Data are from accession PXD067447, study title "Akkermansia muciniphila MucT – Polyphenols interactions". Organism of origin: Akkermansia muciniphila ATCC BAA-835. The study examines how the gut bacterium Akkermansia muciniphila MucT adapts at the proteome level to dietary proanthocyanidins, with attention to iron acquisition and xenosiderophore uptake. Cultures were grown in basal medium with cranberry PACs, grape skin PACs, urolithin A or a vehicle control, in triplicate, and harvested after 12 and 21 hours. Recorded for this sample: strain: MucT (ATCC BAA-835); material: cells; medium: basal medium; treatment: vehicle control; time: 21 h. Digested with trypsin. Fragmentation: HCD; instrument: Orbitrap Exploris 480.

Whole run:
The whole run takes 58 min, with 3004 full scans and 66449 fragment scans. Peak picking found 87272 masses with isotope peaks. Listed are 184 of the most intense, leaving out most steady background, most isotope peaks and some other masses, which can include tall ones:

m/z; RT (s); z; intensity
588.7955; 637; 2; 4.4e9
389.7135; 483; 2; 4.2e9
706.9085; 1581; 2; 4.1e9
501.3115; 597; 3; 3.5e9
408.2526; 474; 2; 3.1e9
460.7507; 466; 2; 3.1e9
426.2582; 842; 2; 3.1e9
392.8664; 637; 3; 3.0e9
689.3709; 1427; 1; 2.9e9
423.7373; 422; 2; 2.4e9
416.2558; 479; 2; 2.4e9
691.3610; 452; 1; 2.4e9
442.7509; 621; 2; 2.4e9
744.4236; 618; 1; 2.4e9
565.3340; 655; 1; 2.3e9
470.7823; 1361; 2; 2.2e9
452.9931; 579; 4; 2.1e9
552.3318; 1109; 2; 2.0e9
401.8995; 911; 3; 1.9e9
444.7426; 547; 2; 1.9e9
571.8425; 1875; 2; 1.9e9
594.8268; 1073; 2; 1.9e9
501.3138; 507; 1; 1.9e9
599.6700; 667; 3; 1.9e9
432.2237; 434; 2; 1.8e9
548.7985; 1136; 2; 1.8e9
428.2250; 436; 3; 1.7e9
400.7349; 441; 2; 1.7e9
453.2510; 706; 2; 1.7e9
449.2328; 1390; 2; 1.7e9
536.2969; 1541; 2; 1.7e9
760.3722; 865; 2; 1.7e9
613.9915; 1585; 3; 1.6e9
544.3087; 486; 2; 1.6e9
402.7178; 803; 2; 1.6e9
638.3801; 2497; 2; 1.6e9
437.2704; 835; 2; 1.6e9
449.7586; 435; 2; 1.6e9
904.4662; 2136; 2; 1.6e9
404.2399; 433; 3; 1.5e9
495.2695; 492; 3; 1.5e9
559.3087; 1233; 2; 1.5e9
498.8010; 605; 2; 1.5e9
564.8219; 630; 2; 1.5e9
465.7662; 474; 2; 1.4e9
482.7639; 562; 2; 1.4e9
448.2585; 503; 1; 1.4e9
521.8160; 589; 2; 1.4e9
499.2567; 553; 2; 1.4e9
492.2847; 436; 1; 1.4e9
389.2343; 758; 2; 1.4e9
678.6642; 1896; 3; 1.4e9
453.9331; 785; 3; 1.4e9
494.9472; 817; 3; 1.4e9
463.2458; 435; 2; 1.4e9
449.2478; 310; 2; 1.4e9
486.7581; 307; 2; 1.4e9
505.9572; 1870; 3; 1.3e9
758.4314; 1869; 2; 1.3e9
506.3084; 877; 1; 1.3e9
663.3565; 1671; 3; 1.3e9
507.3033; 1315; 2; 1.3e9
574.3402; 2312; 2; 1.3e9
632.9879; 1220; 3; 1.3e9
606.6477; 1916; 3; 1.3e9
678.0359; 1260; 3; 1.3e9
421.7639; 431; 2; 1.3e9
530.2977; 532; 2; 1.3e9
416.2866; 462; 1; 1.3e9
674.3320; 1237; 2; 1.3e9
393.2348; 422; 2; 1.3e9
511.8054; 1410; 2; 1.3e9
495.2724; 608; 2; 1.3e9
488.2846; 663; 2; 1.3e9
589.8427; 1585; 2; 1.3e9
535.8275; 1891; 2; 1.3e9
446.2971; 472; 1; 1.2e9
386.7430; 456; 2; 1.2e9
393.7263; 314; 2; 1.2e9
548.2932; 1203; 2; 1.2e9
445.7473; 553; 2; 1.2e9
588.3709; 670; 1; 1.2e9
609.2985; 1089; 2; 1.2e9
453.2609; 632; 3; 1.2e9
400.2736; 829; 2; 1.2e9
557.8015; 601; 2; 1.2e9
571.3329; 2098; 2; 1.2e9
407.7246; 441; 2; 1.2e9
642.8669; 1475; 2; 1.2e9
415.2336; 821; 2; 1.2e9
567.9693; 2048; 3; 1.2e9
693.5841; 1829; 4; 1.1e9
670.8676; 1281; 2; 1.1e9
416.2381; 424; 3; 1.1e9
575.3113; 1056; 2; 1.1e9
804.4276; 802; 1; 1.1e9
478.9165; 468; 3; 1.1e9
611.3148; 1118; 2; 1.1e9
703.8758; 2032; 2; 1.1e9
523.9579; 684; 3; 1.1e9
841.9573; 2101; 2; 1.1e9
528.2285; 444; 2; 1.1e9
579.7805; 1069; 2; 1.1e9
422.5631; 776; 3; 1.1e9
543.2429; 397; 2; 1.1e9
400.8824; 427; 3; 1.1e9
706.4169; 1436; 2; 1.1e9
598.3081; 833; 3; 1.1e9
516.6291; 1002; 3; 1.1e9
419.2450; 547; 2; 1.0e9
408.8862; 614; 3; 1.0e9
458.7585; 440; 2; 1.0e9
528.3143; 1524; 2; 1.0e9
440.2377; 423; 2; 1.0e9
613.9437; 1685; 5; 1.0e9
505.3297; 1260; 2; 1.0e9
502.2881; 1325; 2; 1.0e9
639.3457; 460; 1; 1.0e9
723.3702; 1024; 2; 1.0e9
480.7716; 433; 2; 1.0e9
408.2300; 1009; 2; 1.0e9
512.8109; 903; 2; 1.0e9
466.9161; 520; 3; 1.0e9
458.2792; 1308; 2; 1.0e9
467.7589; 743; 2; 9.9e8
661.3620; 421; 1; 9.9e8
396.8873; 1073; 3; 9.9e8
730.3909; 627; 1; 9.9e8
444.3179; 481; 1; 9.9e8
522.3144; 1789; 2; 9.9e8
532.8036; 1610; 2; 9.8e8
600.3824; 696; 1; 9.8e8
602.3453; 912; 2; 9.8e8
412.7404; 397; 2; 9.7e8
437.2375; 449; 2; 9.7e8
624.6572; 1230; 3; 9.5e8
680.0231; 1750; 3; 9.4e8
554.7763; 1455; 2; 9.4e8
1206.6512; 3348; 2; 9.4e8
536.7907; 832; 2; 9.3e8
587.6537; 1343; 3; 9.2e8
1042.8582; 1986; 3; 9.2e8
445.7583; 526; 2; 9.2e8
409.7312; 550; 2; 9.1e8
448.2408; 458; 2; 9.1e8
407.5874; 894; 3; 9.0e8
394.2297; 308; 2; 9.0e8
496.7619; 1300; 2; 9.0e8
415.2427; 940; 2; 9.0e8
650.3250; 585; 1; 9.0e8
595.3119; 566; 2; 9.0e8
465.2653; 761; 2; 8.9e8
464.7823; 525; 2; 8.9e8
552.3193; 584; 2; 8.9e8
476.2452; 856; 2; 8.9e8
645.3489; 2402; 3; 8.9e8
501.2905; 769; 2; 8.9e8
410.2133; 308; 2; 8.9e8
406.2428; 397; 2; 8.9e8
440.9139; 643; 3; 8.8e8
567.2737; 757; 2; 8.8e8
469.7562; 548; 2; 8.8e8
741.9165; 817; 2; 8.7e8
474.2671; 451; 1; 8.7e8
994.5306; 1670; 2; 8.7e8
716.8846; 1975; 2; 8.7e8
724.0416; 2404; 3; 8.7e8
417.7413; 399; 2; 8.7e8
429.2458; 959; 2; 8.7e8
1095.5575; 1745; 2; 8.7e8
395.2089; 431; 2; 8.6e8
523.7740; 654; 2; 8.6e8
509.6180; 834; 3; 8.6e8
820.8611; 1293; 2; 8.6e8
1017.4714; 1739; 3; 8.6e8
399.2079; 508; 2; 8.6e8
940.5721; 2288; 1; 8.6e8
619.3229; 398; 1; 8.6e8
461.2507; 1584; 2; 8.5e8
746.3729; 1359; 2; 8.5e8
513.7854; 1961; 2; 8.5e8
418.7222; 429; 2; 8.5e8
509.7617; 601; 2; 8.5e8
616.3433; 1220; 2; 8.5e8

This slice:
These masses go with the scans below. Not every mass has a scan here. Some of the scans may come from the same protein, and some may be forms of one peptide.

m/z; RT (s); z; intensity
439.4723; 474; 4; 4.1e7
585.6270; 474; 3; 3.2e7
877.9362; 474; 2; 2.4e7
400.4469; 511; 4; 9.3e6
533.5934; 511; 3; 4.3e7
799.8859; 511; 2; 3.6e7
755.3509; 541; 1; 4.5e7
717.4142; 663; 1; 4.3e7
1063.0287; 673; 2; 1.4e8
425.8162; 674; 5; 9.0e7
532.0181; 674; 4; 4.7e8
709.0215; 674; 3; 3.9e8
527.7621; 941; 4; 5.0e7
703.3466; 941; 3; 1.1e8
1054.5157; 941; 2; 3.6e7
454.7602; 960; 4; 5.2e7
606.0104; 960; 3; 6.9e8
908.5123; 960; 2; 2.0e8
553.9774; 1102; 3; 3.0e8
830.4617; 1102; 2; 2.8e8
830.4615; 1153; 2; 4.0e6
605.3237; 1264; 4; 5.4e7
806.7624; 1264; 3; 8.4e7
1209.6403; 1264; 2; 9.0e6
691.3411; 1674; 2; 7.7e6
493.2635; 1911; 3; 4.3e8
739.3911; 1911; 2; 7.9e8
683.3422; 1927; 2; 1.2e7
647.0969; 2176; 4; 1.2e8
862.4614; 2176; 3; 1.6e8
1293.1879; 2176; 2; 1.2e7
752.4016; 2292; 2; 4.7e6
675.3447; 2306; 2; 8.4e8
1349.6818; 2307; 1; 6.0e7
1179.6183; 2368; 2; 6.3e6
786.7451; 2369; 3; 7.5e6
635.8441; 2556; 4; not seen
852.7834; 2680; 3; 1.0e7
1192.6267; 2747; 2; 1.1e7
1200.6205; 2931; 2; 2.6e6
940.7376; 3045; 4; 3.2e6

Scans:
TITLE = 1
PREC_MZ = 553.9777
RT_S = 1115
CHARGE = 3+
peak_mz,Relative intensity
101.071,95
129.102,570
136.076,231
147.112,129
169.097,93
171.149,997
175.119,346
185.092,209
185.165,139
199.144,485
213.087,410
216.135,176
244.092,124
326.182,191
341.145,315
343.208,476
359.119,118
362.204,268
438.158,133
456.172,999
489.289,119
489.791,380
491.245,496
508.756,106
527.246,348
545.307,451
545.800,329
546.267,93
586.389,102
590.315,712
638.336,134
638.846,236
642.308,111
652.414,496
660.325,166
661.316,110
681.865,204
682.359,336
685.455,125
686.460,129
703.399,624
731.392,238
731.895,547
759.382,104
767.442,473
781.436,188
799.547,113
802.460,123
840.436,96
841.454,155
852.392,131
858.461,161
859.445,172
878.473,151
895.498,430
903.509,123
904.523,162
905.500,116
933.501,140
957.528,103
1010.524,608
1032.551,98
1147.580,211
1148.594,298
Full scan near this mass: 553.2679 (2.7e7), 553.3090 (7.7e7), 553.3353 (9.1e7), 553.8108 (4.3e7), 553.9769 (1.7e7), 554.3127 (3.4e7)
Likeliest peptide: VVVSKDETVIVEGSAK
Assignment confidence: 99%
Runners-up: none
What each peak is:
ion	m/z
y(1)-H2O	129.102
y(1)	147.112
a(2)	171.149
b(2)	199.144
y(4)	362.204
y(5)	491.245
y(6)	590.315
y(12)^2+	638.336
y(13)^2+	681.865
y(7)	703.399
y(14)^2+	731.392
y(8)	802.460
b(8)-H2O	840.436
b(8)	858.461
y(9)	903.509
b(9)	957.528
y(10)	1032.551
y(11)	1147.580

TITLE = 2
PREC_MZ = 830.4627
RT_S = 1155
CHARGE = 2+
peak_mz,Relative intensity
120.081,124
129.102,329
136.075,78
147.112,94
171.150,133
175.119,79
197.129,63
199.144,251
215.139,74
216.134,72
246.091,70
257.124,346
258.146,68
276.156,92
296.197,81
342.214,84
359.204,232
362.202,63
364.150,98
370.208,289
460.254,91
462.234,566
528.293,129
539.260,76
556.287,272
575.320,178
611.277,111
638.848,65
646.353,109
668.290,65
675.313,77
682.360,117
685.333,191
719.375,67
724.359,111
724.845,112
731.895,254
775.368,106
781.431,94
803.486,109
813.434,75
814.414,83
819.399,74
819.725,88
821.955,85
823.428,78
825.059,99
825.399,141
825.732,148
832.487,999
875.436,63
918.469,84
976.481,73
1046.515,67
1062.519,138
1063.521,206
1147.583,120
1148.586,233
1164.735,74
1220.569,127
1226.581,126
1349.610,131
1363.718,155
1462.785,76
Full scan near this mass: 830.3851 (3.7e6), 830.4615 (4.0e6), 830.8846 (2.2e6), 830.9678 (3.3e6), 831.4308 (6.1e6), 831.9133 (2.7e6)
The same neutral mass as scan 1, at another charge. Shared peaks include scan 1's b(2), y(1), y(4) and y(11).
Likeliest peptide: VVVSKDETVIVEGSAK
Assignment confidence: 90%
Runners-up: none
What each peak is:
ion	m/z
y(1)-H2O	129.102
y(1)	147.112
a(2)	171.150
b(2)	199.144
y(4)	362.202
p-NH3^2+	821.955
y(11)	1147.583

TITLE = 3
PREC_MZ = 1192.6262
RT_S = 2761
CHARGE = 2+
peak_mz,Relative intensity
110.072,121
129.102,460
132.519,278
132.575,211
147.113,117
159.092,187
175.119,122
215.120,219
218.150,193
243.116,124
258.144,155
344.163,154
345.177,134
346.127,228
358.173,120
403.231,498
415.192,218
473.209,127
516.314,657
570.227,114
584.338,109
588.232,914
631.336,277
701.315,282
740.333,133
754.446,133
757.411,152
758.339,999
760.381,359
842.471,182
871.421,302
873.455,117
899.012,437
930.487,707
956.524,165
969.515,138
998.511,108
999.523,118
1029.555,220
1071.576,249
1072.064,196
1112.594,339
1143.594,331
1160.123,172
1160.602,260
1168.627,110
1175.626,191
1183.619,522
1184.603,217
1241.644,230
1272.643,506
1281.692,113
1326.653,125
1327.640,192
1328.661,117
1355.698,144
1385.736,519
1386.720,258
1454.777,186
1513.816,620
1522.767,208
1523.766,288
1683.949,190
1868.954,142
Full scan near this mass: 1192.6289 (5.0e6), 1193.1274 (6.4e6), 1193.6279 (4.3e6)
Likeliest peptide: [Delta:H(2)C(2)]-CITEDLGIKLENVGIEDLGQAK
Assignment confidence: 75%
Runners-up: none
What each peak is:
ion	m/z
y(1)-H2O	129.102
y(1)	147.113
a(2)	215.120
y(2)	218.150
b(2)	243.116
b(3)	344.163
internal TED	346.127
y(4)	403.231
b(4)	473.209
y(5)	516.314
b(5)-H2O	570.227
b(5)	588.232
y(6)	631.336
b(6)	701.315
b(7)-H2O	740.333
y(14)^2+	757.411
b(7)	758.339
y(7)	760.381
y(16)^2+	842.471
b(8)	871.421
y(8)	873.455
y(17)^2+	899.012
y(9)	930.487
y(18)^2+	956.524
b(9)	999.523
y(10)	1029.555
y(20)^2+	1071.576
b(10)	1112.594
y(11)	1143.594
p-H2O^2+	1183.619
b(11)	1241.644
y(12)	1272.643
b(12)	1355.698
y(13)	1385.736
b(13)	1454.777
y(14)	1513.816
y(16)	1683.949
b(17)	1868.954

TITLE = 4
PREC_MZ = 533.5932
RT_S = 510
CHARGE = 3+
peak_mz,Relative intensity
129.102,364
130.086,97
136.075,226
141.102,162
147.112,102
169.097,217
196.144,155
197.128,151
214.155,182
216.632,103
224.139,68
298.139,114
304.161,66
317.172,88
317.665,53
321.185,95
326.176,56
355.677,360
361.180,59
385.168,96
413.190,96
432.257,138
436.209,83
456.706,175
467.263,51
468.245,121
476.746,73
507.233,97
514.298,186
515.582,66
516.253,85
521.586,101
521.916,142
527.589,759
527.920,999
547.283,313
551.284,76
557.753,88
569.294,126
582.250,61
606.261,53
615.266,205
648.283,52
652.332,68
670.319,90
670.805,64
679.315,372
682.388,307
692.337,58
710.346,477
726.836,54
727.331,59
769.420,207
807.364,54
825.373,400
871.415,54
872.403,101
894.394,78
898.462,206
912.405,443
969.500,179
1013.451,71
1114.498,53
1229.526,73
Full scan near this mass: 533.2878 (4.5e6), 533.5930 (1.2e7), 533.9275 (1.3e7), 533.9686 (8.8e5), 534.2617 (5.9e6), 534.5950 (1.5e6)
Likeliest peptide: QIKDTTSDYDREK
Assignment confidence: 99%
Runners-up: none
What each peak is:
ion	m/z
y(1)-H2O	129.102
y(1)-NH3	130.086
imm Y	136.075
y(1)	147.112
a(2)	214.155
y(3)^2+	216.632
b(2)-H2O	224.139
y(5)^2+	355.677
y(6)^2+	413.190
y(3)	432.257
b(8)-H2O^2+	436.209
y(7)^2+	456.706
b(4)-H2O	467.263
b(4)-NH3	468.245
y(8)^2+	507.233
p-H2O^3+	527.589
p-NH3^3+	527.920
y(4)	547.283
y(9)^2+	557.753
b(5)-NH3	569.294
y(10)-H2O^2+	606.261
y(10)^2+	615.266
y(11)-NH3^2+	670.805
y(11)^2+	679.315
y(5)-H2O	692.337
y(5)	710.346
b(12)^2+	726.836
y(6)-H2O	807.364
y(6)	825.373
b(8)-H2O	871.415
b(8)-NH3	872.403
y(7)-H2O	894.394
y(7)	912.405
y(8)	1013.451
y(9)	1114.498
y(10)	1229.526

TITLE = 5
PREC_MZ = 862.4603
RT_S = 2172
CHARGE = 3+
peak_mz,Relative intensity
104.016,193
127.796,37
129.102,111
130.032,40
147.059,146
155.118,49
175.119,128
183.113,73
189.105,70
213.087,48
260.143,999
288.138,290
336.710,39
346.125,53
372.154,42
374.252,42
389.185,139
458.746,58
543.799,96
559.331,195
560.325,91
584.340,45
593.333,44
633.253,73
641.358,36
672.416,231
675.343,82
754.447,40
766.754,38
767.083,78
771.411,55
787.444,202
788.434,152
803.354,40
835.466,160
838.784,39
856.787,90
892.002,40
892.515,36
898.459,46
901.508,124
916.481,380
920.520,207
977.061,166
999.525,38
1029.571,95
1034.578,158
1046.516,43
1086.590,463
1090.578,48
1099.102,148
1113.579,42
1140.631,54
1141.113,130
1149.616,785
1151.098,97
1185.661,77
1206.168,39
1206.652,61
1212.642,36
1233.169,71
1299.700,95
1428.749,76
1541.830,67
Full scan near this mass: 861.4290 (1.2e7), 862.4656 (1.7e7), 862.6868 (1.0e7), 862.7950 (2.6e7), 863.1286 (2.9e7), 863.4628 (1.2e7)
Likeliest peptide: C[Propionamide]ITEDLGIKLENVGIEDLGQAKR
Assignment confidence: 90%
Runners-up: none
What each peak is:
ion	m/z
a(1)	147.059
y(1)	175.119
a(2)	260.143
b(2)	288.138
y(6)^2+	336.710
internal TED	346.125
y(3)	374.252
b(3)	389.185
y(8)^2+	458.746
y(10)^2+	543.799
y(5)	559.331
y(11)^2+	593.333
b(5)	633.253
y(6)	672.416
y(14)^2+	771.411
y(7)	787.444
b(7)	803.354
y(15)^2+	835.466
p-NH3^3+	856.787
y(16)^2+	892.002
y(8)	916.481
y(17)^2+	920.520
y(18)^2+	977.061
y(9)	1029.571
y(19)^2+	1034.578
y(10)	1086.590
y(20)-NH3^2+	1090.578
y(20)^2+	1099.102
y(21)-NH3^2+	1141.113
y(21)^2+	1149.616
y(11)	1185.661
y(22)^2+	1206.168
y(12)	1299.700
y(13)	1428.749
y(14)	1541.830

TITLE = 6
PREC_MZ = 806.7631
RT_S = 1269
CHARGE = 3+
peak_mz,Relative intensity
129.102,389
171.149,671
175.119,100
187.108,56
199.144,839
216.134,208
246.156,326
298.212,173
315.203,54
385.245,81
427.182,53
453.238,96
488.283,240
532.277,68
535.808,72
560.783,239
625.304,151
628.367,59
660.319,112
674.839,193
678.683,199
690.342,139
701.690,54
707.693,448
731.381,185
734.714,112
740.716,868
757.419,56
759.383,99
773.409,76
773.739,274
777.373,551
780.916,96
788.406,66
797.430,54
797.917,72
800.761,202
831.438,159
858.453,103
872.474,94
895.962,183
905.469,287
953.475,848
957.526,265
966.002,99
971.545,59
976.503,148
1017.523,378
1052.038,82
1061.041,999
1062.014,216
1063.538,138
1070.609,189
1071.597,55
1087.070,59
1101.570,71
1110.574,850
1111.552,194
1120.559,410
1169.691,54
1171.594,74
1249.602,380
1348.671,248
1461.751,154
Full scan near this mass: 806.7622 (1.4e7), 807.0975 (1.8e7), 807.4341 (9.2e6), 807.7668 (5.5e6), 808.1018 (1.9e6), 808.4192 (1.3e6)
Against scan 1, the neutral mass is about 758.36 Da heavier. Recurring here: scan 1's b(2), b(8) and b(9). Shifted by that mass: that scan's y(1) to 905.469 (y(8) here), y(4) to 1120.559 (y(11) here), y(5) to 1249.602 (y(12) here), y(6) to 1348.671 (y(13) here), y(7) to 1461.751 (y(14) here).
Likeliest peptide: VVVSKDETVIVEGSAKSSDIEAR
Assignment confidence: 99%
Runners-up: none
What each peak is:
ion	m/z
a(2)	171.149
y(1)	175.119
internal VS	187.108
b(2)	199.144
internal SK	216.134
y(2)	246.156
b(3)	298.212
internal VSK	315.203
b(4)	385.245
y(8)^2+	453.238
y(4)	488.283
y(10)^2+	532.277
b(10)^2+	535.808
y(11)^2+	560.783
y(12)^2+	625.304
b(6)	628.367
y(13)^2+	674.839
y(6)	690.342
y(20)^3+	707.693
y(14)^2+	731.381
y(21)^3+	740.716
y(22)^3+	773.739
y(7)	777.373
y(15)^2+	780.916
p-H2O^3+	800.761
y(16)^2+	831.438
b(8)	858.453
y(17)^2+	895.962
y(8)	905.469
y(18)^2+	953.475
b(9)	957.526
b(19)^2+	966.002
y(9)	976.503
y(19)^2+	1017.523
y(20)-H2O^2+	1052.038
y(20)^2+	1061.041
y(10)	1063.538
b(10)	1070.609
b(21)^2+	1087.070
y(21)-H2O^2+	1101.570
y(21)^2+	1110.574
y(11)	1120.559
y(12)	1249.602
y(13)	1348.671
y(14)	1461.751

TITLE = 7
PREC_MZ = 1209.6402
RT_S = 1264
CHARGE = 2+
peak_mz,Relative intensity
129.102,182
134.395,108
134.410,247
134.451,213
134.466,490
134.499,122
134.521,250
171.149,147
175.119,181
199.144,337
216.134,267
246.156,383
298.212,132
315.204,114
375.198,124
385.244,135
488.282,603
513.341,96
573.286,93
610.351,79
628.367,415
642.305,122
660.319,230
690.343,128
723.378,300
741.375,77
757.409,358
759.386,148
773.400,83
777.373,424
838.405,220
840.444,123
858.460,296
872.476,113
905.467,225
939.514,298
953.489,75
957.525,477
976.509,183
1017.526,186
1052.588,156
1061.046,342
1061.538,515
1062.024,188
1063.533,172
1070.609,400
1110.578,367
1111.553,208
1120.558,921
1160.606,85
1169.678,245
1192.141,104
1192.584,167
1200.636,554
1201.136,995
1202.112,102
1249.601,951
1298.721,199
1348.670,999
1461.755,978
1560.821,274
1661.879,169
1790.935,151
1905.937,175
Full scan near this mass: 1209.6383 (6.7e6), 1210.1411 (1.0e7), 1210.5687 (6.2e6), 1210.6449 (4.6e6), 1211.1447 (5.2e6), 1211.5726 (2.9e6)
Same neutral mass as scan 6, at another charge and at about the same time. The peaks in common include scan 6's y(10), y(11), y(12), y(13), y(14), y(19)^2+, y(20)^2+ and y(21)^2+.
Likeliest peptide: VVVSKDETVIVEGSAKSSDIEAR
Assignment confidence: 99%
Runners-up: none
What each peak is:
ion	m/z
a(2)	171.149
y(1)	175.119
b(2)	199.144
internal SK	216.134
y(2)	246.156
b(3)	298.212
internal VSK	315.204
y(3)	375.198
b(4)	385.244
y(4)	488.282
b(5)	513.341
b(6)-H2O	610.351
b(6)	628.367
y(6)	690.343
b(7)	757.409
y(7)	777.373
b(8)-H2O	840.444
b(8)	858.460
y(8)	905.467
b(9)-H2O	939.514
b(9)	957.525
y(9)	976.509
y(19)^2+	1017.526
b(10)-H2O	1052.588
y(20)^2+	1061.046
y(10)	1063.533
b(10)	1070.609
y(21)^2+	1110.578
y(11)	1120.558
b(11)	1169.678
p-H2O^2+	1200.636
p-NH3^2+	1201.136
y(12)	1249.601
b(12)	1298.721
y(13)	1348.670
y(14)	1461.755
y(15)	1560.821
y(16)	1661.879
y(18)	1905.937

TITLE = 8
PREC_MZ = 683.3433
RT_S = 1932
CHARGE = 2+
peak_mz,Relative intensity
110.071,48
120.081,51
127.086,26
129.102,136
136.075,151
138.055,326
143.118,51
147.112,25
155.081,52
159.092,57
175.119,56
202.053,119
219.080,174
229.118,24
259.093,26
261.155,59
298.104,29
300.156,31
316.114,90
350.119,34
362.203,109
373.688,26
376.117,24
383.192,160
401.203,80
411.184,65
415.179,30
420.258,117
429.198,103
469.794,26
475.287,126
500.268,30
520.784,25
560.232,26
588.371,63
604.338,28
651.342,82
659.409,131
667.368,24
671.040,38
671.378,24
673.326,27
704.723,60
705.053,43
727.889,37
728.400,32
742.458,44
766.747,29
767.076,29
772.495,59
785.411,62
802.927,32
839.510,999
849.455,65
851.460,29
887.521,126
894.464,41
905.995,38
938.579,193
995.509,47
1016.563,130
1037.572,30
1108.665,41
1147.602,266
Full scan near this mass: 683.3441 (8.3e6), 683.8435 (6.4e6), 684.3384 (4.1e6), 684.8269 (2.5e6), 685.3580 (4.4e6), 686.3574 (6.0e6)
Likeliest peptide: AM[Oxidation]MEDIAILTGGK
Assignment confidence: 99%
Runners-up: none
What each peak is:
ion	m/z
y(1)-H2O	129.102
y(1)	147.112
b(2)-CH4SO	155.081
b(2)	219.080
y(3)	261.155
internal DIA	300.156
b(3)	350.119
y(4)	362.203
internal MED	376.117
internal EDIA	429.198
y(5)	475.287
y(10)-NH3^2+	500.268
y(6)	588.371
p-CH4SO^2+	651.342
y(7)	659.409
y(8)	772.495
y(9)	887.521
y(10)	1016.563
y(11)	1147.602

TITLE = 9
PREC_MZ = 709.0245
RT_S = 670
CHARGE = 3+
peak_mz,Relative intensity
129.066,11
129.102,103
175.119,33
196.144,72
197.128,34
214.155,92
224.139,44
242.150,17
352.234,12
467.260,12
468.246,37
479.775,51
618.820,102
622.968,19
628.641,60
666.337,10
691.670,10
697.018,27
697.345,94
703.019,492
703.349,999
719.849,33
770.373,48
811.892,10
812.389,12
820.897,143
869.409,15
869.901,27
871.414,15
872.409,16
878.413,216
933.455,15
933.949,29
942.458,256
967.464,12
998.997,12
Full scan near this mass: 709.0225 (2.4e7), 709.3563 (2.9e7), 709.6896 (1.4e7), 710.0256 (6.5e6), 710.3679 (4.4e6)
Compared with scan 4, this peptide measures about 526.29 Da heavier. Moved by the same mass, divided by the ion's charge: scan 4's y(3)^2+ to 479.775 (y(7)^2+ here), y(5)^2+ to 618.820 (y(9)^2+ here), y(7)^2+ to 719.849 (y(11)^2+ here), y(8)^2+ to 770.373 (y(12)^2+ here), y(9)^2+ to 820.897 (y(13)^2+ here).
Likeliest peptide: QIKDTTSDYDREKLQER
Assignment confidence: 99%
Runners-up: none
What each peak is:
ion	m/z
y(1)	175.119
a(2)	214.155
b(2)-H2O	224.139
b(2)	242.150
b(3)-H2O	352.234
b(4)-H2O	467.260
b(4)-NH3	468.246
y(7)^2+	479.775
y(9)^2+	618.820
y(15)^3+	628.641
y(16)^3+	666.337
p-H2O^3+	703.019
p-NH3^3+	703.349
y(11)^2+	719.849
y(12)^2+	770.373
y(13)-H2O^2+	811.892
y(13)-NH3^2+	812.389
y(13)^2+	820.897
y(14)-H2O^2+	869.409
y(14)-NH3^2+	869.901
b(8)-H2O	871.414
y(14)^2+	878.413
y(15)-H2O^2+	933.455
y(15)-NH3^2+	933.949
y(15)^2+	942.458
b(16)-NH3^2+	967.464
y(16)^2+	998.997

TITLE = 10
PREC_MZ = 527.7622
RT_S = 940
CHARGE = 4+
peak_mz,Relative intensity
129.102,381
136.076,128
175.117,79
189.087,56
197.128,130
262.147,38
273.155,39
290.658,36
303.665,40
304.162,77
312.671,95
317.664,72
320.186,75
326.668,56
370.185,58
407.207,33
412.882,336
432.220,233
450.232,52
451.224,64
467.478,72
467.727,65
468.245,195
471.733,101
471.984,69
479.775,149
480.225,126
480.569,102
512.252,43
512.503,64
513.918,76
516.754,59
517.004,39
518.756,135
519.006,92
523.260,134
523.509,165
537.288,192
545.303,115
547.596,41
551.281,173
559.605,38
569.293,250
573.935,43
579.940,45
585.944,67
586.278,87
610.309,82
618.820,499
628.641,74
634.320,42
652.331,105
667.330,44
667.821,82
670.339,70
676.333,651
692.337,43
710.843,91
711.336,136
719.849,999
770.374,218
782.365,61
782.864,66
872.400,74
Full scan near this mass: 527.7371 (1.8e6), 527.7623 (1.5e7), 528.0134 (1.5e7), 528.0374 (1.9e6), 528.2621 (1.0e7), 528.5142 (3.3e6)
Against scan 9, this peptide measures about 17.03 Da lighter. Shared peaks include scan 9's y(1), y(7)^2+, y(9)^2+, y(11)^2+, y(12)^2+ and y(15)^3+.
Likeliest peptide: [Gln->pyro-Glu]-QIKDTTSDYDREKLQER
Assignment confidence: 99%
Runners-up: none
What each peak is:
ion	m/z
imm Y	136.076
y(1)	175.117
internal TS	189.087
a(2)	197.128
y(4)^2+	273.155
y(2)	304.162
y(7)^3+	320.186
b(6)-H2O^2+	326.668
b(7)-H2O^2+	370.185
y(9)^3+	412.882
y(3)	432.220
b(4)-H2O	450.232
y(10)^3+	451.224
b(4)	468.245
y(15)^4+	471.733
y(15)^4+ 13C	471.984
y(7)^2+	479.775
y(12)^3+	513.918
p-H2O^4+	523.260
p-NH3^4+	523.509
y(8)^2+	537.288
y(4)	545.303
y(13)^3+	547.596
b(5)-H2O	551.281
b(14)^3+	559.605
b(5)	569.293
y(14)^3+	585.944
y(14)^3+ 13C	586.278
y(9)-NH3^2+	610.309
y(9)^2+	618.820
y(15)^3+	628.641
b(6)-H2O	652.331
y(10)-H2O^2+	667.330
y(10)-NH3^2+	667.821
b(6)	670.339
y(10)^2+	676.333
y(11)-H2O^2+	710.843
y(11)-NH3^2+	711.336
y(11)^2+	719.849
y(12)^2+	770.374
b(13)^2+	782.365
b(13)^2+ 13C	782.864
b(8)	872.400

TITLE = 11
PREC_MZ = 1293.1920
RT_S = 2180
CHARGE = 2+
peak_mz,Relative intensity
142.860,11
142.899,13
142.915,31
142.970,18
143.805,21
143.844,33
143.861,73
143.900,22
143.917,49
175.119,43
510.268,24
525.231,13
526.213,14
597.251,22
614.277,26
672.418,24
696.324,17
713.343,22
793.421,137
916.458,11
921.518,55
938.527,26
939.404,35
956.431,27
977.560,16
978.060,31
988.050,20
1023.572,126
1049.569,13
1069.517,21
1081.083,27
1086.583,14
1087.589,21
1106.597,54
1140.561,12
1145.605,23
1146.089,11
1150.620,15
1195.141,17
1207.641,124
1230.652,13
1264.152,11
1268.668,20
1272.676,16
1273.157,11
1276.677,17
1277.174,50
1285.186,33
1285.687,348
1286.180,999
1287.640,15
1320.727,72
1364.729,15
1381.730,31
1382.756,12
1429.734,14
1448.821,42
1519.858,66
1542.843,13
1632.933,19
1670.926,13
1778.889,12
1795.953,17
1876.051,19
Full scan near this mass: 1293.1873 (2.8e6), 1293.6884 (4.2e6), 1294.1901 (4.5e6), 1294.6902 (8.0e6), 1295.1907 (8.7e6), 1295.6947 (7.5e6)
Likeliest peptide: C[Propionamide]ITEDLGIKLENVGIEDLGQAKR
Assignment confidence: 35%
Runners-up: none
What each peak is:
ion	m/z
y(1)	175.119
y(6)	672.418
b(8)	916.458
y(10)	1086.583
b(11)-H2O	1268.668

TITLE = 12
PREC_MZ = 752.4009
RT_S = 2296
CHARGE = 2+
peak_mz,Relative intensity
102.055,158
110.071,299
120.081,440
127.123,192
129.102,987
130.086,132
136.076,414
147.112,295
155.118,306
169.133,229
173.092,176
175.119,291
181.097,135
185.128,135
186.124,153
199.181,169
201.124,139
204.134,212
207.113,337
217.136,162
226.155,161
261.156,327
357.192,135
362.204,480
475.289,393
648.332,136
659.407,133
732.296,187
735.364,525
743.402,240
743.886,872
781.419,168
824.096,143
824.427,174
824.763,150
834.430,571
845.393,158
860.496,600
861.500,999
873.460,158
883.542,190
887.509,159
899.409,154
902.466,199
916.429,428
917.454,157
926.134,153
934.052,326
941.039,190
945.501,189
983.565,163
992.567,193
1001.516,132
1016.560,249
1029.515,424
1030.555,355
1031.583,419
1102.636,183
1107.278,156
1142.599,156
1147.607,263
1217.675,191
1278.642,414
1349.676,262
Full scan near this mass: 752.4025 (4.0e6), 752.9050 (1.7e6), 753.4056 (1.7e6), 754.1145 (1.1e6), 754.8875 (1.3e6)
Relative to scan 8, the neutral mass is about 138.12 Da heavier. Shared peaks include scan 8's y(1), y(3), y(4), y(5), y(7), y(9), y(10) and y(11). Moved by the same mass: scan 8's b(2) to 357.192 (b(3) here).
Likeliest peptide: [Delta:H(2)C(2)]-KAMMEDIAILTGGK
Assignment confidence: 85%
Runners-up: none
What each peak is:
ion	m/z
imm E	102.055
a(1)	127.123
y(1)-H2O	129.102
y(1)-NH3	130.086
y(1)	147.112
b(1)	155.118
y(2)-H2O	186.124
y(2)	204.134
b(2)	226.155
y(3)	261.156
b(3)	357.192
y(4)	362.204
y(5)	475.289
y(7)	659.407
b(6)	732.296
p-H2O^2+	743.402
p-NH3^2+	743.886
b(7)	845.393
y(9)	887.509
b(8)-NH3	899.409
b(8)	916.429
a(9)	1001.516
y(10)	1016.560
b(9)	1029.515
b(10)	1142.599
y(11)	1147.607
y(12)	1278.642
y(13)	1349.676

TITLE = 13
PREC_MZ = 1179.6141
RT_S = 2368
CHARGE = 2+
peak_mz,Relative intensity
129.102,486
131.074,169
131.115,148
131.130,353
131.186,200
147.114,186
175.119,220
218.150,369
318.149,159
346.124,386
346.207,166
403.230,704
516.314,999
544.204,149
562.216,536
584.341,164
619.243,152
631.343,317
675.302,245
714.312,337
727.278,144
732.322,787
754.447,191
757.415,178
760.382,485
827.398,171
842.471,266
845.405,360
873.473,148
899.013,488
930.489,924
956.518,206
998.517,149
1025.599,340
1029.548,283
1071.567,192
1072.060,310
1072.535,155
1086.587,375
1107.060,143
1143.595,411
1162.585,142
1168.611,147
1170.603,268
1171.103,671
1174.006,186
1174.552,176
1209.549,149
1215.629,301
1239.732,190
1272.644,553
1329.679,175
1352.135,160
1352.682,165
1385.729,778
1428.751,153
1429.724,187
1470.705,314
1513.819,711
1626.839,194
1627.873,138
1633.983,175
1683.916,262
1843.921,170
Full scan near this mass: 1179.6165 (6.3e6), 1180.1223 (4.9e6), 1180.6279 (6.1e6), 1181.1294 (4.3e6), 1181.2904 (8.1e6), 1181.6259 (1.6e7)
Likeliest peptide: CITEDLGIKLENVGIEDLGQAK
Assignment confidence: 99%
Runners-up: none
What each peak is:
ion	m/z
y(1)-H2O	129.102
y(1)	147.114
y(2)	218.150
b(3)	318.149
internal TED	346.124
y(3)	346.207
y(4)	403.230
y(5)	516.314
b(5)-H2O	544.204
b(5)	562.216
y(6)	631.343
b(6)	675.302
b(7)-H2O	714.312
b(7)	732.322
y(14)^2+	757.415
y(7)	760.382
b(8)-H2O	827.398
y(16)^2+	842.471
b(8)	845.405
y(8)	873.473
y(17)^2+	899.013
y(9)	930.489
y(18)^2+	956.518
y(10)	1029.548
y(20)^2+	1071.567
y(20)^2+ 13C	1072.060
b(10)	1086.587
y(11)	1143.595
p-H2O^2+	1170.603
p-NH3^2+	1171.103
b(11)	1215.629
y(12)	1272.644
b(12)	1329.679
y(13)	1385.729
b(13)	1428.751
y(14)	1513.819
y(16)	1683.916

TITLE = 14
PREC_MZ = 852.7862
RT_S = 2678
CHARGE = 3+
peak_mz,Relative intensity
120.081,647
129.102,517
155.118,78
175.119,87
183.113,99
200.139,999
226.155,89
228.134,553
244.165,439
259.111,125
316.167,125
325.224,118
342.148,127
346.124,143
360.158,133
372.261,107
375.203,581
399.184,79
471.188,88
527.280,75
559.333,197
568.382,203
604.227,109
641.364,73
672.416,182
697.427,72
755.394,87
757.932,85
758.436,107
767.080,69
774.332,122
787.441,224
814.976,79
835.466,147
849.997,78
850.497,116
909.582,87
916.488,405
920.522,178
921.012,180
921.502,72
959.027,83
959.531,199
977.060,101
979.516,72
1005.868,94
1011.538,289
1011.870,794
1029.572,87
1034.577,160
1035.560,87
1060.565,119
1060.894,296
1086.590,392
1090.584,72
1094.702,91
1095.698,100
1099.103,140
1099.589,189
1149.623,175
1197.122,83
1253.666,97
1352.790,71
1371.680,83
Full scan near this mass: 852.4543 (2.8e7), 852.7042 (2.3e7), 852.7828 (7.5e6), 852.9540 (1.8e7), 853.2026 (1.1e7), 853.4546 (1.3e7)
Relative to scan 5, this peptide measures about 29.02 Da lighter. Shared peaks include scan 5's y(9), y(10), y(15)^2+, y(17)^2+, y(18)^2+, y(19)^2+, y(20)^2+ and y(21)^2+. Shifted by that mass: scan 5's b(2) to 259.111, b(3) to 360.158, b(5) to 604.227, b(7) to 774.332.
Likeliest peptide: [Acetyl]-CITEDLGIKLENVGIEDLGQAKR
Assignment confidence: 99%
Runners-up: none
What each peak is:
ion	m/z
y(1)	175.119
b(2)	259.111
b(3)-H2O	342.148
internal TED	346.124
b(3)	360.158
b(4)-H2O	471.188
y(5)	559.333
b(5)	604.227
y(6)	672.416
b(14)-H2O^2+	755.394
b(7)	774.332
y(7)	787.441
y(15)^2+	835.466
y(8)	916.488
y(17)^2+	920.522
y(18)^2+	977.060
y(9)	1029.572
y(19)^2+	1034.577
y(10)	1086.590
y(20)-NH3^2+	1090.584
y(20)^2+	1099.103
y(21)^2+	1149.623
b(12)	1371.680
Probably mixed in: NLFPATEKLDGCTVSMALYDAAGKLVEPVKPK, 4+, precursor 852.20. Ions: b(2) 228.134, y(2) 244.165, y(3) 372.261, b(3) 375.203, y(5) 568.382, y(6) 697.427, y(8) 909.582, y(10) 1094.702

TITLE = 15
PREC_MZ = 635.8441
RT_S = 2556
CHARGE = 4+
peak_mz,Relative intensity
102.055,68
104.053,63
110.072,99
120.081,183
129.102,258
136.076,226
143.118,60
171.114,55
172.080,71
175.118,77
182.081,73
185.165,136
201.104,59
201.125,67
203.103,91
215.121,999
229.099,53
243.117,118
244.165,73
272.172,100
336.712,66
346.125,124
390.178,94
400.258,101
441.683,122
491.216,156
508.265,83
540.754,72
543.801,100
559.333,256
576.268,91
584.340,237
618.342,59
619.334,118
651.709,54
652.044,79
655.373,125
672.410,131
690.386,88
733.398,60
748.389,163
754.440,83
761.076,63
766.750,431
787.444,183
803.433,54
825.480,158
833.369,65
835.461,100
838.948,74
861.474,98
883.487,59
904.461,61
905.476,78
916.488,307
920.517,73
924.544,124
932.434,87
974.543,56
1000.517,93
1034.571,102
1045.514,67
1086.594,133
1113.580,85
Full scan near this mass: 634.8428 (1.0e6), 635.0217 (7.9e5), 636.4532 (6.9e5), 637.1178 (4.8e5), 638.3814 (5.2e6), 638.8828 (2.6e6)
Compared with scan 14, this peptide measures about 15.99 Da lighter. Recurring here: that scan's y(5), y(6), y(7), y(8), y(10), y(15)^2+, y(17)^2+ and y(19)^2+. Shifted by that mass: scan 14's b(2) to 243.117.
Likeliest peptide: [Delta:H(2)C(2)]-CITEDLGIKLENVGIEDLGQAKR
Assignment confidence: 80%
Runners-up: none
What each peak is:
ion	m/z
imm E	102.055
internal LG-CO	143.118
internal LG	171.114
y(1)	175.118
a(2)	215.121
b(2)	243.117
y(6)^2+	336.712
internal TED	346.125
y(10)^2+	543.801
y(5)	559.333
y(18)^3+	651.709
y(18)^3+ 13C	652.044
y(6)	672.410
y(21)^3+	766.750
y(7)	787.444
y(15)^2+	835.461
y(16)-NH3^2+	883.487
y(8)	916.488
y(17)^2+	920.517
y(19)^2+	1034.571
y(10)	1086.594

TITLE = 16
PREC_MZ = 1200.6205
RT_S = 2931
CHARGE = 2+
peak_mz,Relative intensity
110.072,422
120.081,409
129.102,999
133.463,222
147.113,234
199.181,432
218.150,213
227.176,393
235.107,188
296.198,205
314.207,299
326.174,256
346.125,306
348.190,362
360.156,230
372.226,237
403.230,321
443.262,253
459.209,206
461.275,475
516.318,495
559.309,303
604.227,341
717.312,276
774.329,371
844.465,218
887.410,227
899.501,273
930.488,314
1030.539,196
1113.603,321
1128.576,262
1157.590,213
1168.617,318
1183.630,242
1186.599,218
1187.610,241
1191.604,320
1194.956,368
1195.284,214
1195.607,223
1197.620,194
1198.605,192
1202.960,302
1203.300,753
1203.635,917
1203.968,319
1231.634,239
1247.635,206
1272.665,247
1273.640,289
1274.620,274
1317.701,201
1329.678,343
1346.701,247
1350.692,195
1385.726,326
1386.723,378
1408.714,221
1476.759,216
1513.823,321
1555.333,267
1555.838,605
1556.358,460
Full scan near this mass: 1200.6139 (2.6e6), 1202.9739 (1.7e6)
Compared with scan 13, the neutral mass is about 42.01 Da heavier. The peaks in common include that scan's y(1), y(2), y(4), y(5), y(9), y(13) and y(14). Moved by the same mass: that scan's b(3) to 360.156, b(5) to 604.227, b(6) to 717.312, b(7) to 774.329, b(8) to 887.410.
Likeliest peptide: [Acetyl]-CITEDLGIKLENVGIEDLGQAK
Assignment confidence: 99%
Runners-up: none
What each peak is:
ion	m/z
y(1)-H2O	129.102
y(1)	147.113
y(2)	218.150
internal TED	346.125
b(3)	360.156
y(4)	403.230
internal ITED	459.209
y(5)	516.318
b(5)	604.227
b(6)	717.312
b(7)	774.329
b(8)	887.410
y(9)	930.488
p-H2O^2+	1191.604
y(13)	1385.726
y(13) 13C	1386.723
y(14)	1513.823

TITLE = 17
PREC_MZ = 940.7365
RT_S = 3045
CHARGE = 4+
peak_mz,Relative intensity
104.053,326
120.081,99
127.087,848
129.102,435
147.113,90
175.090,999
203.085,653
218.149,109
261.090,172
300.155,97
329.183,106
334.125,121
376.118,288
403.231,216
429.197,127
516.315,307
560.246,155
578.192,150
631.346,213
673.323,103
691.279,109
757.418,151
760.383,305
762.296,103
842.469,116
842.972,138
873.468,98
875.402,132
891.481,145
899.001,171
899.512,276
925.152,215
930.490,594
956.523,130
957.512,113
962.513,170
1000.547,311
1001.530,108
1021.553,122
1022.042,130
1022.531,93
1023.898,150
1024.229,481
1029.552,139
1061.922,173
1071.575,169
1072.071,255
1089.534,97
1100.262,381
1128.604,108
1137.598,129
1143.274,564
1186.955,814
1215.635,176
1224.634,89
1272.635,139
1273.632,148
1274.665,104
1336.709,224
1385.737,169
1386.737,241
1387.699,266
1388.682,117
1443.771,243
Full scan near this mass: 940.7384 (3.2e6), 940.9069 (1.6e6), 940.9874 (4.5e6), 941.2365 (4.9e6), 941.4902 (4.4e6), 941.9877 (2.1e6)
Compared with scan 13, the neutral mass is about 1401.70 Da heavier. Shared peaks include scan 13's y(10), y(12), y(13), y(14)^2+, y(16)^2+, y(17)^2+, y(18)^2+ and y(20)^2+.
Likeliest peptide: AMMEDIAILTGGKC[Propionamide]ITEDLGIKLENVGIEDLGQAK
Assignment confidence: 65%
Runners-up: none
What each peak is:
ion	m/z
imm M	104.053
y(1)-H2O	129.102
y(1)	147.113
a(2)	175.090
b(2)	203.085
y(2)	218.149
internal ME	261.090
internal DIA	300.155
y(3)-NH3	329.183
b(3)	334.125
internal MED	376.118
y(4)	403.231
internal EDIA	429.197
y(5)	516.315
b(5)	578.192
y(6)	631.346
b(6)	691.279
y(14)^2+	757.418
y(7)	760.383
y(16)^2+	842.469
y(16)^2+ 13C	842.972
y(8)	873.468
b(8)	875.402
y(17)^2+	899.001
y(9)	930.490
y(18)^2+	956.523
y(27)^3+	962.513
y(29)^3+	1023.898
y(29)^3+ 13C	1024.229
y(10)	1029.552
y(20)^2+	1071.575
y(20)^2+ 13C	1072.071
b(10)	1089.534
y(12)	1272.635
y(12) 13C	1273.632
y(13)	1385.737
y(26)^2+	1386.737

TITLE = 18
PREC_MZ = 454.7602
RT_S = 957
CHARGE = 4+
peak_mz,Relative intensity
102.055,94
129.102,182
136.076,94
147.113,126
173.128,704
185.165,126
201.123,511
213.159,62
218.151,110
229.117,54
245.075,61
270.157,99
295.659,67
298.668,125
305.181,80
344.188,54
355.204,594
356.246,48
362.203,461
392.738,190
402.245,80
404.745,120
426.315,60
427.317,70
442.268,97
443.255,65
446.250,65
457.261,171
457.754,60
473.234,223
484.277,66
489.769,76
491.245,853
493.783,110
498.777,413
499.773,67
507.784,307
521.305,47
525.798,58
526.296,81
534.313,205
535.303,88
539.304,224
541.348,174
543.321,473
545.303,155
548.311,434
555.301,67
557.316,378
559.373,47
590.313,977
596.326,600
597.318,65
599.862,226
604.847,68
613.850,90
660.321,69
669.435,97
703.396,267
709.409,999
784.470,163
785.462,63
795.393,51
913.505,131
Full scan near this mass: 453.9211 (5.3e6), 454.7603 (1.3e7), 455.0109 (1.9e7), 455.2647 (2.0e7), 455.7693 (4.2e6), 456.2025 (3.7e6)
Relative to scan 1, the neutral mass is about 156.10 Da heavier. Shared peaks include scan 1's y(1), y(4), y(5), y(6) and y(7).
Likeliest peptide: RVVVSKDETVIVEGSAK
Assignment confidence: 99%
Runners-up: none
What each peak is:
ion	m/z
imm E	102.055
y(1)-H2O	129.102
y(1)	147.113
internal VI-CO	185.165
y(2)-NH3	201.123
internal VI	213.159
y(2)	218.151
internal VE	229.117
internal DE	245.075
y(6)^2+	295.659
y(3)	305.181
y(4)-H2O	344.188
y(4)	362.203
b(7)^2+	392.738
y(9)-H2O^2+	443.255
b(8)^2+	457.261
y(5)-H2O	473.234
y(5)	491.245
b(9)-H2O^2+	498.777
b(9)^2+	507.784
b(5)	541.348
b(10)-H2O^2+	548.311
b(10)^2+	557.316
y(6)	590.313
b(11)-H2O^2+	604.847
b(11)^2+	613.850
b(6)	669.435
y(7)	703.396
b(7)	784.470
b(8)	913.505

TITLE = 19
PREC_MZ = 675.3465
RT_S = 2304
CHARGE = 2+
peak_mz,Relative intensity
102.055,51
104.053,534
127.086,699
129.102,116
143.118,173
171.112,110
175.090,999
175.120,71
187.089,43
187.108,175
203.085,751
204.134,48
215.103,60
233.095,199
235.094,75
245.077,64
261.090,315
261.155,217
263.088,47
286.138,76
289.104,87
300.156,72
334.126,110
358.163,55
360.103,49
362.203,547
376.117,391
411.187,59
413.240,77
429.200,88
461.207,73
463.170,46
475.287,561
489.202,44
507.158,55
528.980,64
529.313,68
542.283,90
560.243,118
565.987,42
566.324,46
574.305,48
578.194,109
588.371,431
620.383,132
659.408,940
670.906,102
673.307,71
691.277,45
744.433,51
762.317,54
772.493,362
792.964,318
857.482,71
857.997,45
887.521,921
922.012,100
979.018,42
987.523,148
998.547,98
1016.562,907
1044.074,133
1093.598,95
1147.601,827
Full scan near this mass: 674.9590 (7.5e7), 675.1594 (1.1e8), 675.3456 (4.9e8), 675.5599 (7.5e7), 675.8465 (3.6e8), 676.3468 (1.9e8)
Relative to scan 8, this peptide measures about 15.99 Da lighter. Shared peaks include scan 8's y(4), y(5), y(6), y(7), y(8), y(9), y(10) and y(11). Moved by the same mass: that scan's b(2) to 203.085, b(3) to 334.126.
Likeliest peptide: AMMEDIAILTGGK
Assignment confidence: 99%
Runners-up: none
What each peak is:
ion	m/z
imm E	102.055
imm M	104.053
y(1)-H2O	129.102
a(2)	175.090
y(2)-NH3	187.108
b(2)	203.085
y(2)	204.134
internal ME-CO	233.095
internal MM-CO	235.094
internal ED	245.077
internal ME	261.090
y(3)	261.155
internal MM	263.088
internal DIA	300.156
b(3)	334.126
internal EDI	358.163
y(4)	362.203
internal MED	376.117
internal DIAI	413.240
internal EDIA	429.200
b(4)	463.170
y(5)	475.287
internal MEDI	489.202
internal MMED	507.158
y(11)^2+	574.305
b(5)	578.194
y(6)	588.371
y(7)	659.408
b(6)	691.277
b(7)	762.317
y(8)	772.493
y(9)	887.521
y(10)-H2O	998.547
y(10)	1016.562
y(11)	1147.601

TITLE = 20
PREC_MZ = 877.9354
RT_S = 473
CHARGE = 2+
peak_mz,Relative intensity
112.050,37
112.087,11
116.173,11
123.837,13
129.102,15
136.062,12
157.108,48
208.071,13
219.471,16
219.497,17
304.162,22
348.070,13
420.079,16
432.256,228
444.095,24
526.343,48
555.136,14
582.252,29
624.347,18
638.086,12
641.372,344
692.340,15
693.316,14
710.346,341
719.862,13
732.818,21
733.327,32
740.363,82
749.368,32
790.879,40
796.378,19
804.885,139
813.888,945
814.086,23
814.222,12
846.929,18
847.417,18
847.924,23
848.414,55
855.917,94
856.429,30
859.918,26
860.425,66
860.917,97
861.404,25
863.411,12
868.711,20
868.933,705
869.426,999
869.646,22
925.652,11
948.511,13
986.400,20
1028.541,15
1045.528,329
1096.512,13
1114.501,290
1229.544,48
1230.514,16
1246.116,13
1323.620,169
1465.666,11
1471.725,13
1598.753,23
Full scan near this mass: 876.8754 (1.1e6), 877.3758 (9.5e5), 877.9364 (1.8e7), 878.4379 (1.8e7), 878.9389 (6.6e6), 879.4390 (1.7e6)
Relative to scan 4, the neutral mass is about 156.10 Da heavier. The peaks in common include scan 4's y(3), y(5) and y(9). Shifted by that mass, divided by the ion's charge: scan 4's b(12)^2+ to 804.885 (b(13)^2+ here).
Likeliest peptide: RQIKDTTSDYDREK
Assignment confidence: 99%
Runners-up: none
What each peak is:
ion	m/z
imm R-NH3	112.087
y(1)-H2O	129.102
y(3)	432.256
b(4)	526.343
b(5)-NH3	624.347
b(5)	641.372
y(5)-H2O	692.340
y(5)-NH3	693.316
y(5)	710.346
b(12)^2+	740.363
y(13)-H2O^2+	790.879
b(13)-NH3^2+	796.378
b(13)^2+	804.885
p-H2O^2+	868.933
p-NH3^2+	869.426
b(9)	1045.528
y(9)	1114.501
b(11)	1323.620
y(13)	1598.753

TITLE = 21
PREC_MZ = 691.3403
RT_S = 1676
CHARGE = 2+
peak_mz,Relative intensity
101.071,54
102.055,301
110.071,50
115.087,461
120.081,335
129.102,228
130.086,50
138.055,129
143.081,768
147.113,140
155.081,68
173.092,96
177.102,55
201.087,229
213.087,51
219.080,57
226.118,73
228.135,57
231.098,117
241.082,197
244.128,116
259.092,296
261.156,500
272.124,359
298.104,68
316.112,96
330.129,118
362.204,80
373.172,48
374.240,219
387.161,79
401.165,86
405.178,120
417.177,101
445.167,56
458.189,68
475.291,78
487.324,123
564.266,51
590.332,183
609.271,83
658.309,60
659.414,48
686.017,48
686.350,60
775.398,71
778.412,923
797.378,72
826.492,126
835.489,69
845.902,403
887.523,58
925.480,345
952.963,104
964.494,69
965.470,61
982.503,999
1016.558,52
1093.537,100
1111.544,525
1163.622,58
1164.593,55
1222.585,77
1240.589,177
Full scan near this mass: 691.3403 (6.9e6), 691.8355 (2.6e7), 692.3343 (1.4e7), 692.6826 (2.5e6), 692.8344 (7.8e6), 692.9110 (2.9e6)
Against scan 8, this peptide measures about 15.99 Da heavier. Shared peaks include that scan's b(2), y(1), y(3), y(4), y(5), y(7), y(9) and y(10).
Likeliest peptide: AM[Oxidation]M[Oxidation]EDIAILTGGK
Assignment confidence: 90%
Runners-up: none
What each peak is:
ion	m/z
imm E	102.055
y(1)-H2O	129.102
y(1)-NH3	130.086
y(1)	147.113
b(2)-CH4SO	155.081
b(2)	219.080
y(3)-NH3	244.128
y(3)	261.156
y(4)	362.204
y(5)	475.291
y(7)	659.414
y(9)	887.523
y(10)	1016.558

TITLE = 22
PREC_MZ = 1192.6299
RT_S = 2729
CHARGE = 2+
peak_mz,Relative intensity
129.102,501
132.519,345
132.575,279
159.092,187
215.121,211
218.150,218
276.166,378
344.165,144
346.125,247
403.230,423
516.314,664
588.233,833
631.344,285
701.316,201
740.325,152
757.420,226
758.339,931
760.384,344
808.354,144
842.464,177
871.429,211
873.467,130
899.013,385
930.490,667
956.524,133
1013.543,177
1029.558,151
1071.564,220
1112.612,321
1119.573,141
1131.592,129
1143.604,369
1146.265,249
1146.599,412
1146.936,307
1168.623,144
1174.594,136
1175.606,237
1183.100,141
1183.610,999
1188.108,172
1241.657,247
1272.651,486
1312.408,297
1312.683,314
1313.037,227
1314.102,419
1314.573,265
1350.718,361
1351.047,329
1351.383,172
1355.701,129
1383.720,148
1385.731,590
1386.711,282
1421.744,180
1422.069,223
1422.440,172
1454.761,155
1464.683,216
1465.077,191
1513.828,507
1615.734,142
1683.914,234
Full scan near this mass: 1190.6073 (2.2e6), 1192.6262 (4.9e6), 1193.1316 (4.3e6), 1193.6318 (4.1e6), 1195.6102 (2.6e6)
Against scan 13, the neutral mass is about 26.03 Da heavier. Recurring here: that scan's y(13), y(14), y(14)^2+, y(16), y(16)^2+, y(17)^2+, y(18)^2+ and y(20)^2+. Moved by the same mass: scan 13's b(5) to 588.233, b(6) to 701.316, b(7) to 758.339, b(8) to 871.429, b(10) to 1112.612.
Likeliest peptide: [Delta:H(2)C(2)]-CITEDLGIKLENVGIEDLGQAK
Assignment confidence: 70%
Runners-up: none
What each peak is:
ion	m/z
y(1)-H2O	129.102
a(2)	215.121
y(2)	218.150
b(3)	344.165
internal TED	346.125
y(4)	403.230
y(5)	516.314
b(5)	588.233
y(6)	631.344
b(6)	701.316
b(7)-H2O	740.325
y(14)^2+	757.420
b(7)	758.339
y(7)	760.384
y(16)^2+	842.464
b(8)	871.429
y(8)	873.467
y(17)^2+	899.013
y(9)	930.490
y(18)^2+	956.524
y(10)	1029.558
y(20)^2+	1071.564
b(10)	1112.612
b(21)^2+	1119.573
y(11)	1143.604
p-H2O^2+	1183.610
b(11)	1241.657
y(12)	1272.651
b(12)	1355.701
y(13)	1385.731
b(13)	1454.761
y(14)	1513.828
y(16)	1683.914

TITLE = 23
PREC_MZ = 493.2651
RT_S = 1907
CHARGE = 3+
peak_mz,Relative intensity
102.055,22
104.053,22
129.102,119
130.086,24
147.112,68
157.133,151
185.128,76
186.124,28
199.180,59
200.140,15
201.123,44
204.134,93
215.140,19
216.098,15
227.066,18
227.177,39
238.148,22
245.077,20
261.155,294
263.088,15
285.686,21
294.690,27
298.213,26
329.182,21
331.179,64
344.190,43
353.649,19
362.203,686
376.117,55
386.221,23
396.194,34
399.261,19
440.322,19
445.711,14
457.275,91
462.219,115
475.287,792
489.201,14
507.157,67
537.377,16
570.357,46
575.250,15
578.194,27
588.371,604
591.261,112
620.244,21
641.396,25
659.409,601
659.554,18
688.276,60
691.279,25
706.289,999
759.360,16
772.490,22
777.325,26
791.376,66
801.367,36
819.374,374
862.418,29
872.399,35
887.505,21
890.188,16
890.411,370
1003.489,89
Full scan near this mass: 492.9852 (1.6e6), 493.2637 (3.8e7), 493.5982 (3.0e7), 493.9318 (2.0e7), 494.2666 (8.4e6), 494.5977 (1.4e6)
Compared with scan 12, this peptide measures about 26.01 Da lighter. Recurring here: that scan's y(1), y(2), y(3), y(4), y(5) and y(7). Moved by the same mass: that scan's b(2) to 200.140, b(3) to 331.179, b(6) to 706.289, b(7) to 819.374, b(8) to 890.411.
Likeliest peptide: KAMMEDIAILTGGK
Assignment confidence: 99%
Runners-up: none
What each peak is:
ion	m/z
imm E	102.055
imm M	104.053
y(1)-H2O	129.102
y(1)-NH3	130.086
y(1)	147.112
internal IA-CO	157.133
internal IA	185.128
y(2)-H2O	186.124
internal IL-CO	199.180
b(2)	200.140
y(2)	204.134
internal LT	215.140
internal TGG	216.098
internal ED-H2O	227.066
internal IL	227.177
y(5)^2+	238.148
internal ED	245.077
y(3)	261.155
internal MM	263.088
y(6)-H2O^2+	285.686
y(6)^2+	294.690
internal IAI	298.213
internal LTGG	329.182
b(3)	331.179
y(4)-H2O	344.190
b(6)^2+	353.649
y(4)	362.203
internal MED	376.117
internal AILT	399.261
b(8)^2+	445.711
y(5)-H2O	457.275
b(4)	462.219
y(5)	475.287
internal MEDI	489.201
internal MMED	507.157
y(6)-H2O	570.357
y(6)	588.371
b(5)	591.261
y(7)-H2O	641.396
y(7)	659.409
b(6)-H2O	688.276
b(6)	706.289
y(8)	772.490
a(7)	791.376
b(7)-H2O	801.367
b(7)	819.374
a(8)	862.418
b(8)-H2O	872.399
b(8)	890.411
b(9)	1003.489

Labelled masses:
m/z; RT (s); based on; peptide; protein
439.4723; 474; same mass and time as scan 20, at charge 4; RQIKDTTSDYDREK; groEL
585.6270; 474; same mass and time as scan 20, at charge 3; RQIKDTTSDYDREK; groEL
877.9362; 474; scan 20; RQIKDTTSDYDREK; groEL
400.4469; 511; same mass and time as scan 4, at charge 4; QIKDTTSDYDREK; groEL
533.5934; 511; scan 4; QIKDTTSDYDREK; groEL
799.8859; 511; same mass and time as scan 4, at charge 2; QIKDTTSDYDREK; groEL
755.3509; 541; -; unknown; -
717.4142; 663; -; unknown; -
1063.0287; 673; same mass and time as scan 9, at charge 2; QIKDTTSDYDREKLQER; groEL
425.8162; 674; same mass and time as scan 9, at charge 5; QIKDTTSDYDREKLQER; groEL
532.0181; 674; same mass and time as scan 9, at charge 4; QIKDTTSDYDREKLQER; groEL
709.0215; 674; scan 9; QIKDTTSDYDREKLQER; groEL
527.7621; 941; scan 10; [Gln->pyro-Glu]-QIKDTTSDYDREKLQER; groEL
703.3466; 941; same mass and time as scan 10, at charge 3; [Gln->pyro-Glu]-QIKDTTSDYDREKLQER; groEL
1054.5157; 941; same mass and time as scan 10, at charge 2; [Gln->pyro-Glu]-QIKDTTSDYDREKLQER; groEL
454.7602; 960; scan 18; RVVVSKDETVIVEGSAK; groEL
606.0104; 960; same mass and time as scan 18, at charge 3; RVVVSKDETVIVEGSAK; groEL
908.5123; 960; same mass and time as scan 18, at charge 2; RVVVSKDETVIVEGSAK; groEL
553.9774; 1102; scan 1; VVVSKDETVIVEGSAK; groEL
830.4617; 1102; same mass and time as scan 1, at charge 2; VVVSKDETVIVEGSAK; groEL
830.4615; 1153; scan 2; VVVSKDETVIVEGSAK; groEL
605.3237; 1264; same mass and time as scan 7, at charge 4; VVVSKDETVIVEGSAKSSDIEAR; groEL
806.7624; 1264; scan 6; VVVSKDETVIVEGSAKSSDIEAR; groEL
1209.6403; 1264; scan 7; VVVSKDETVIVEGSAKSSDIEAR; groEL
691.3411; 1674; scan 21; AM[Oxidation]M[Oxidation]EDIAILTGGK; groEL
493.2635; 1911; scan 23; KAMMEDIAILTGGK; groEL
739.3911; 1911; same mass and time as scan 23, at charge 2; KAMMEDIAILTGGK; groEL
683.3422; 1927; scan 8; AM[Oxidation]MEDIAILTGGK; groEL
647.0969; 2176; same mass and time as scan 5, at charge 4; C[Propionamide]ITEDLGIKLENVGIEDLGQAKR; groEL
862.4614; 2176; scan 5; C[Propionamide]ITEDLGIKLENVGIEDLGQAKR; groEL
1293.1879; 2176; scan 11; C[Propionamide]ITEDLGIKLENVGIEDLGQAKR (only a guess); groEL, if the peptide is right
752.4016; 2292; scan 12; [Delta:H(2)C(2)]-KAMMEDIAILTGGK; groEL
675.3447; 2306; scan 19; AMMEDIAILTGGK; groEL
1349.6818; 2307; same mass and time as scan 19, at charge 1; AMMEDIAILTGGK; groEL
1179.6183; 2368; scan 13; CITEDLGIKLENVGIEDLGQAK; groEL
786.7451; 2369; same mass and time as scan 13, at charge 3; CITEDLGIKLENVGIEDLGQAK; groEL
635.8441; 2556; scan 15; [Delta:H(2)C(2)]-CITEDLGIKLENVGIEDLGQAKR (uncertain); groEL, if the peptide is right
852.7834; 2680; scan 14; [Acetyl]-CITEDLGIKLENVGIEDLGQAKR; groEL
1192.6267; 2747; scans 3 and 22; [Delta:H(2)C(2)]-CITEDLGIKLENVGIEDLGQAK (uncertain); groEL, if the peptide is right
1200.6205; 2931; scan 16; [Acetyl]-CITEDLGIKLENVGIEDLGQAK; groEL
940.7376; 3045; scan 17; AMMEDIAILTGGKC[Propionamide]ITEDLGIKLENVGIEDLGQAK (uncertain); groEL, if the peptide is right

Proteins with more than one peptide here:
- Scans 1, 2, 4, 5, 6, 7, 8, 9, 10, 12, 13, 14, 16, 18, 19, 20, 21 and 23: 10 peptides of Chaperonin GroEL (groEL, B2UKV8). These scans cover residues 285-344 and 350-367 of its 550 residues. Scans 3, 11, 15, 17 and 22 may belong here too.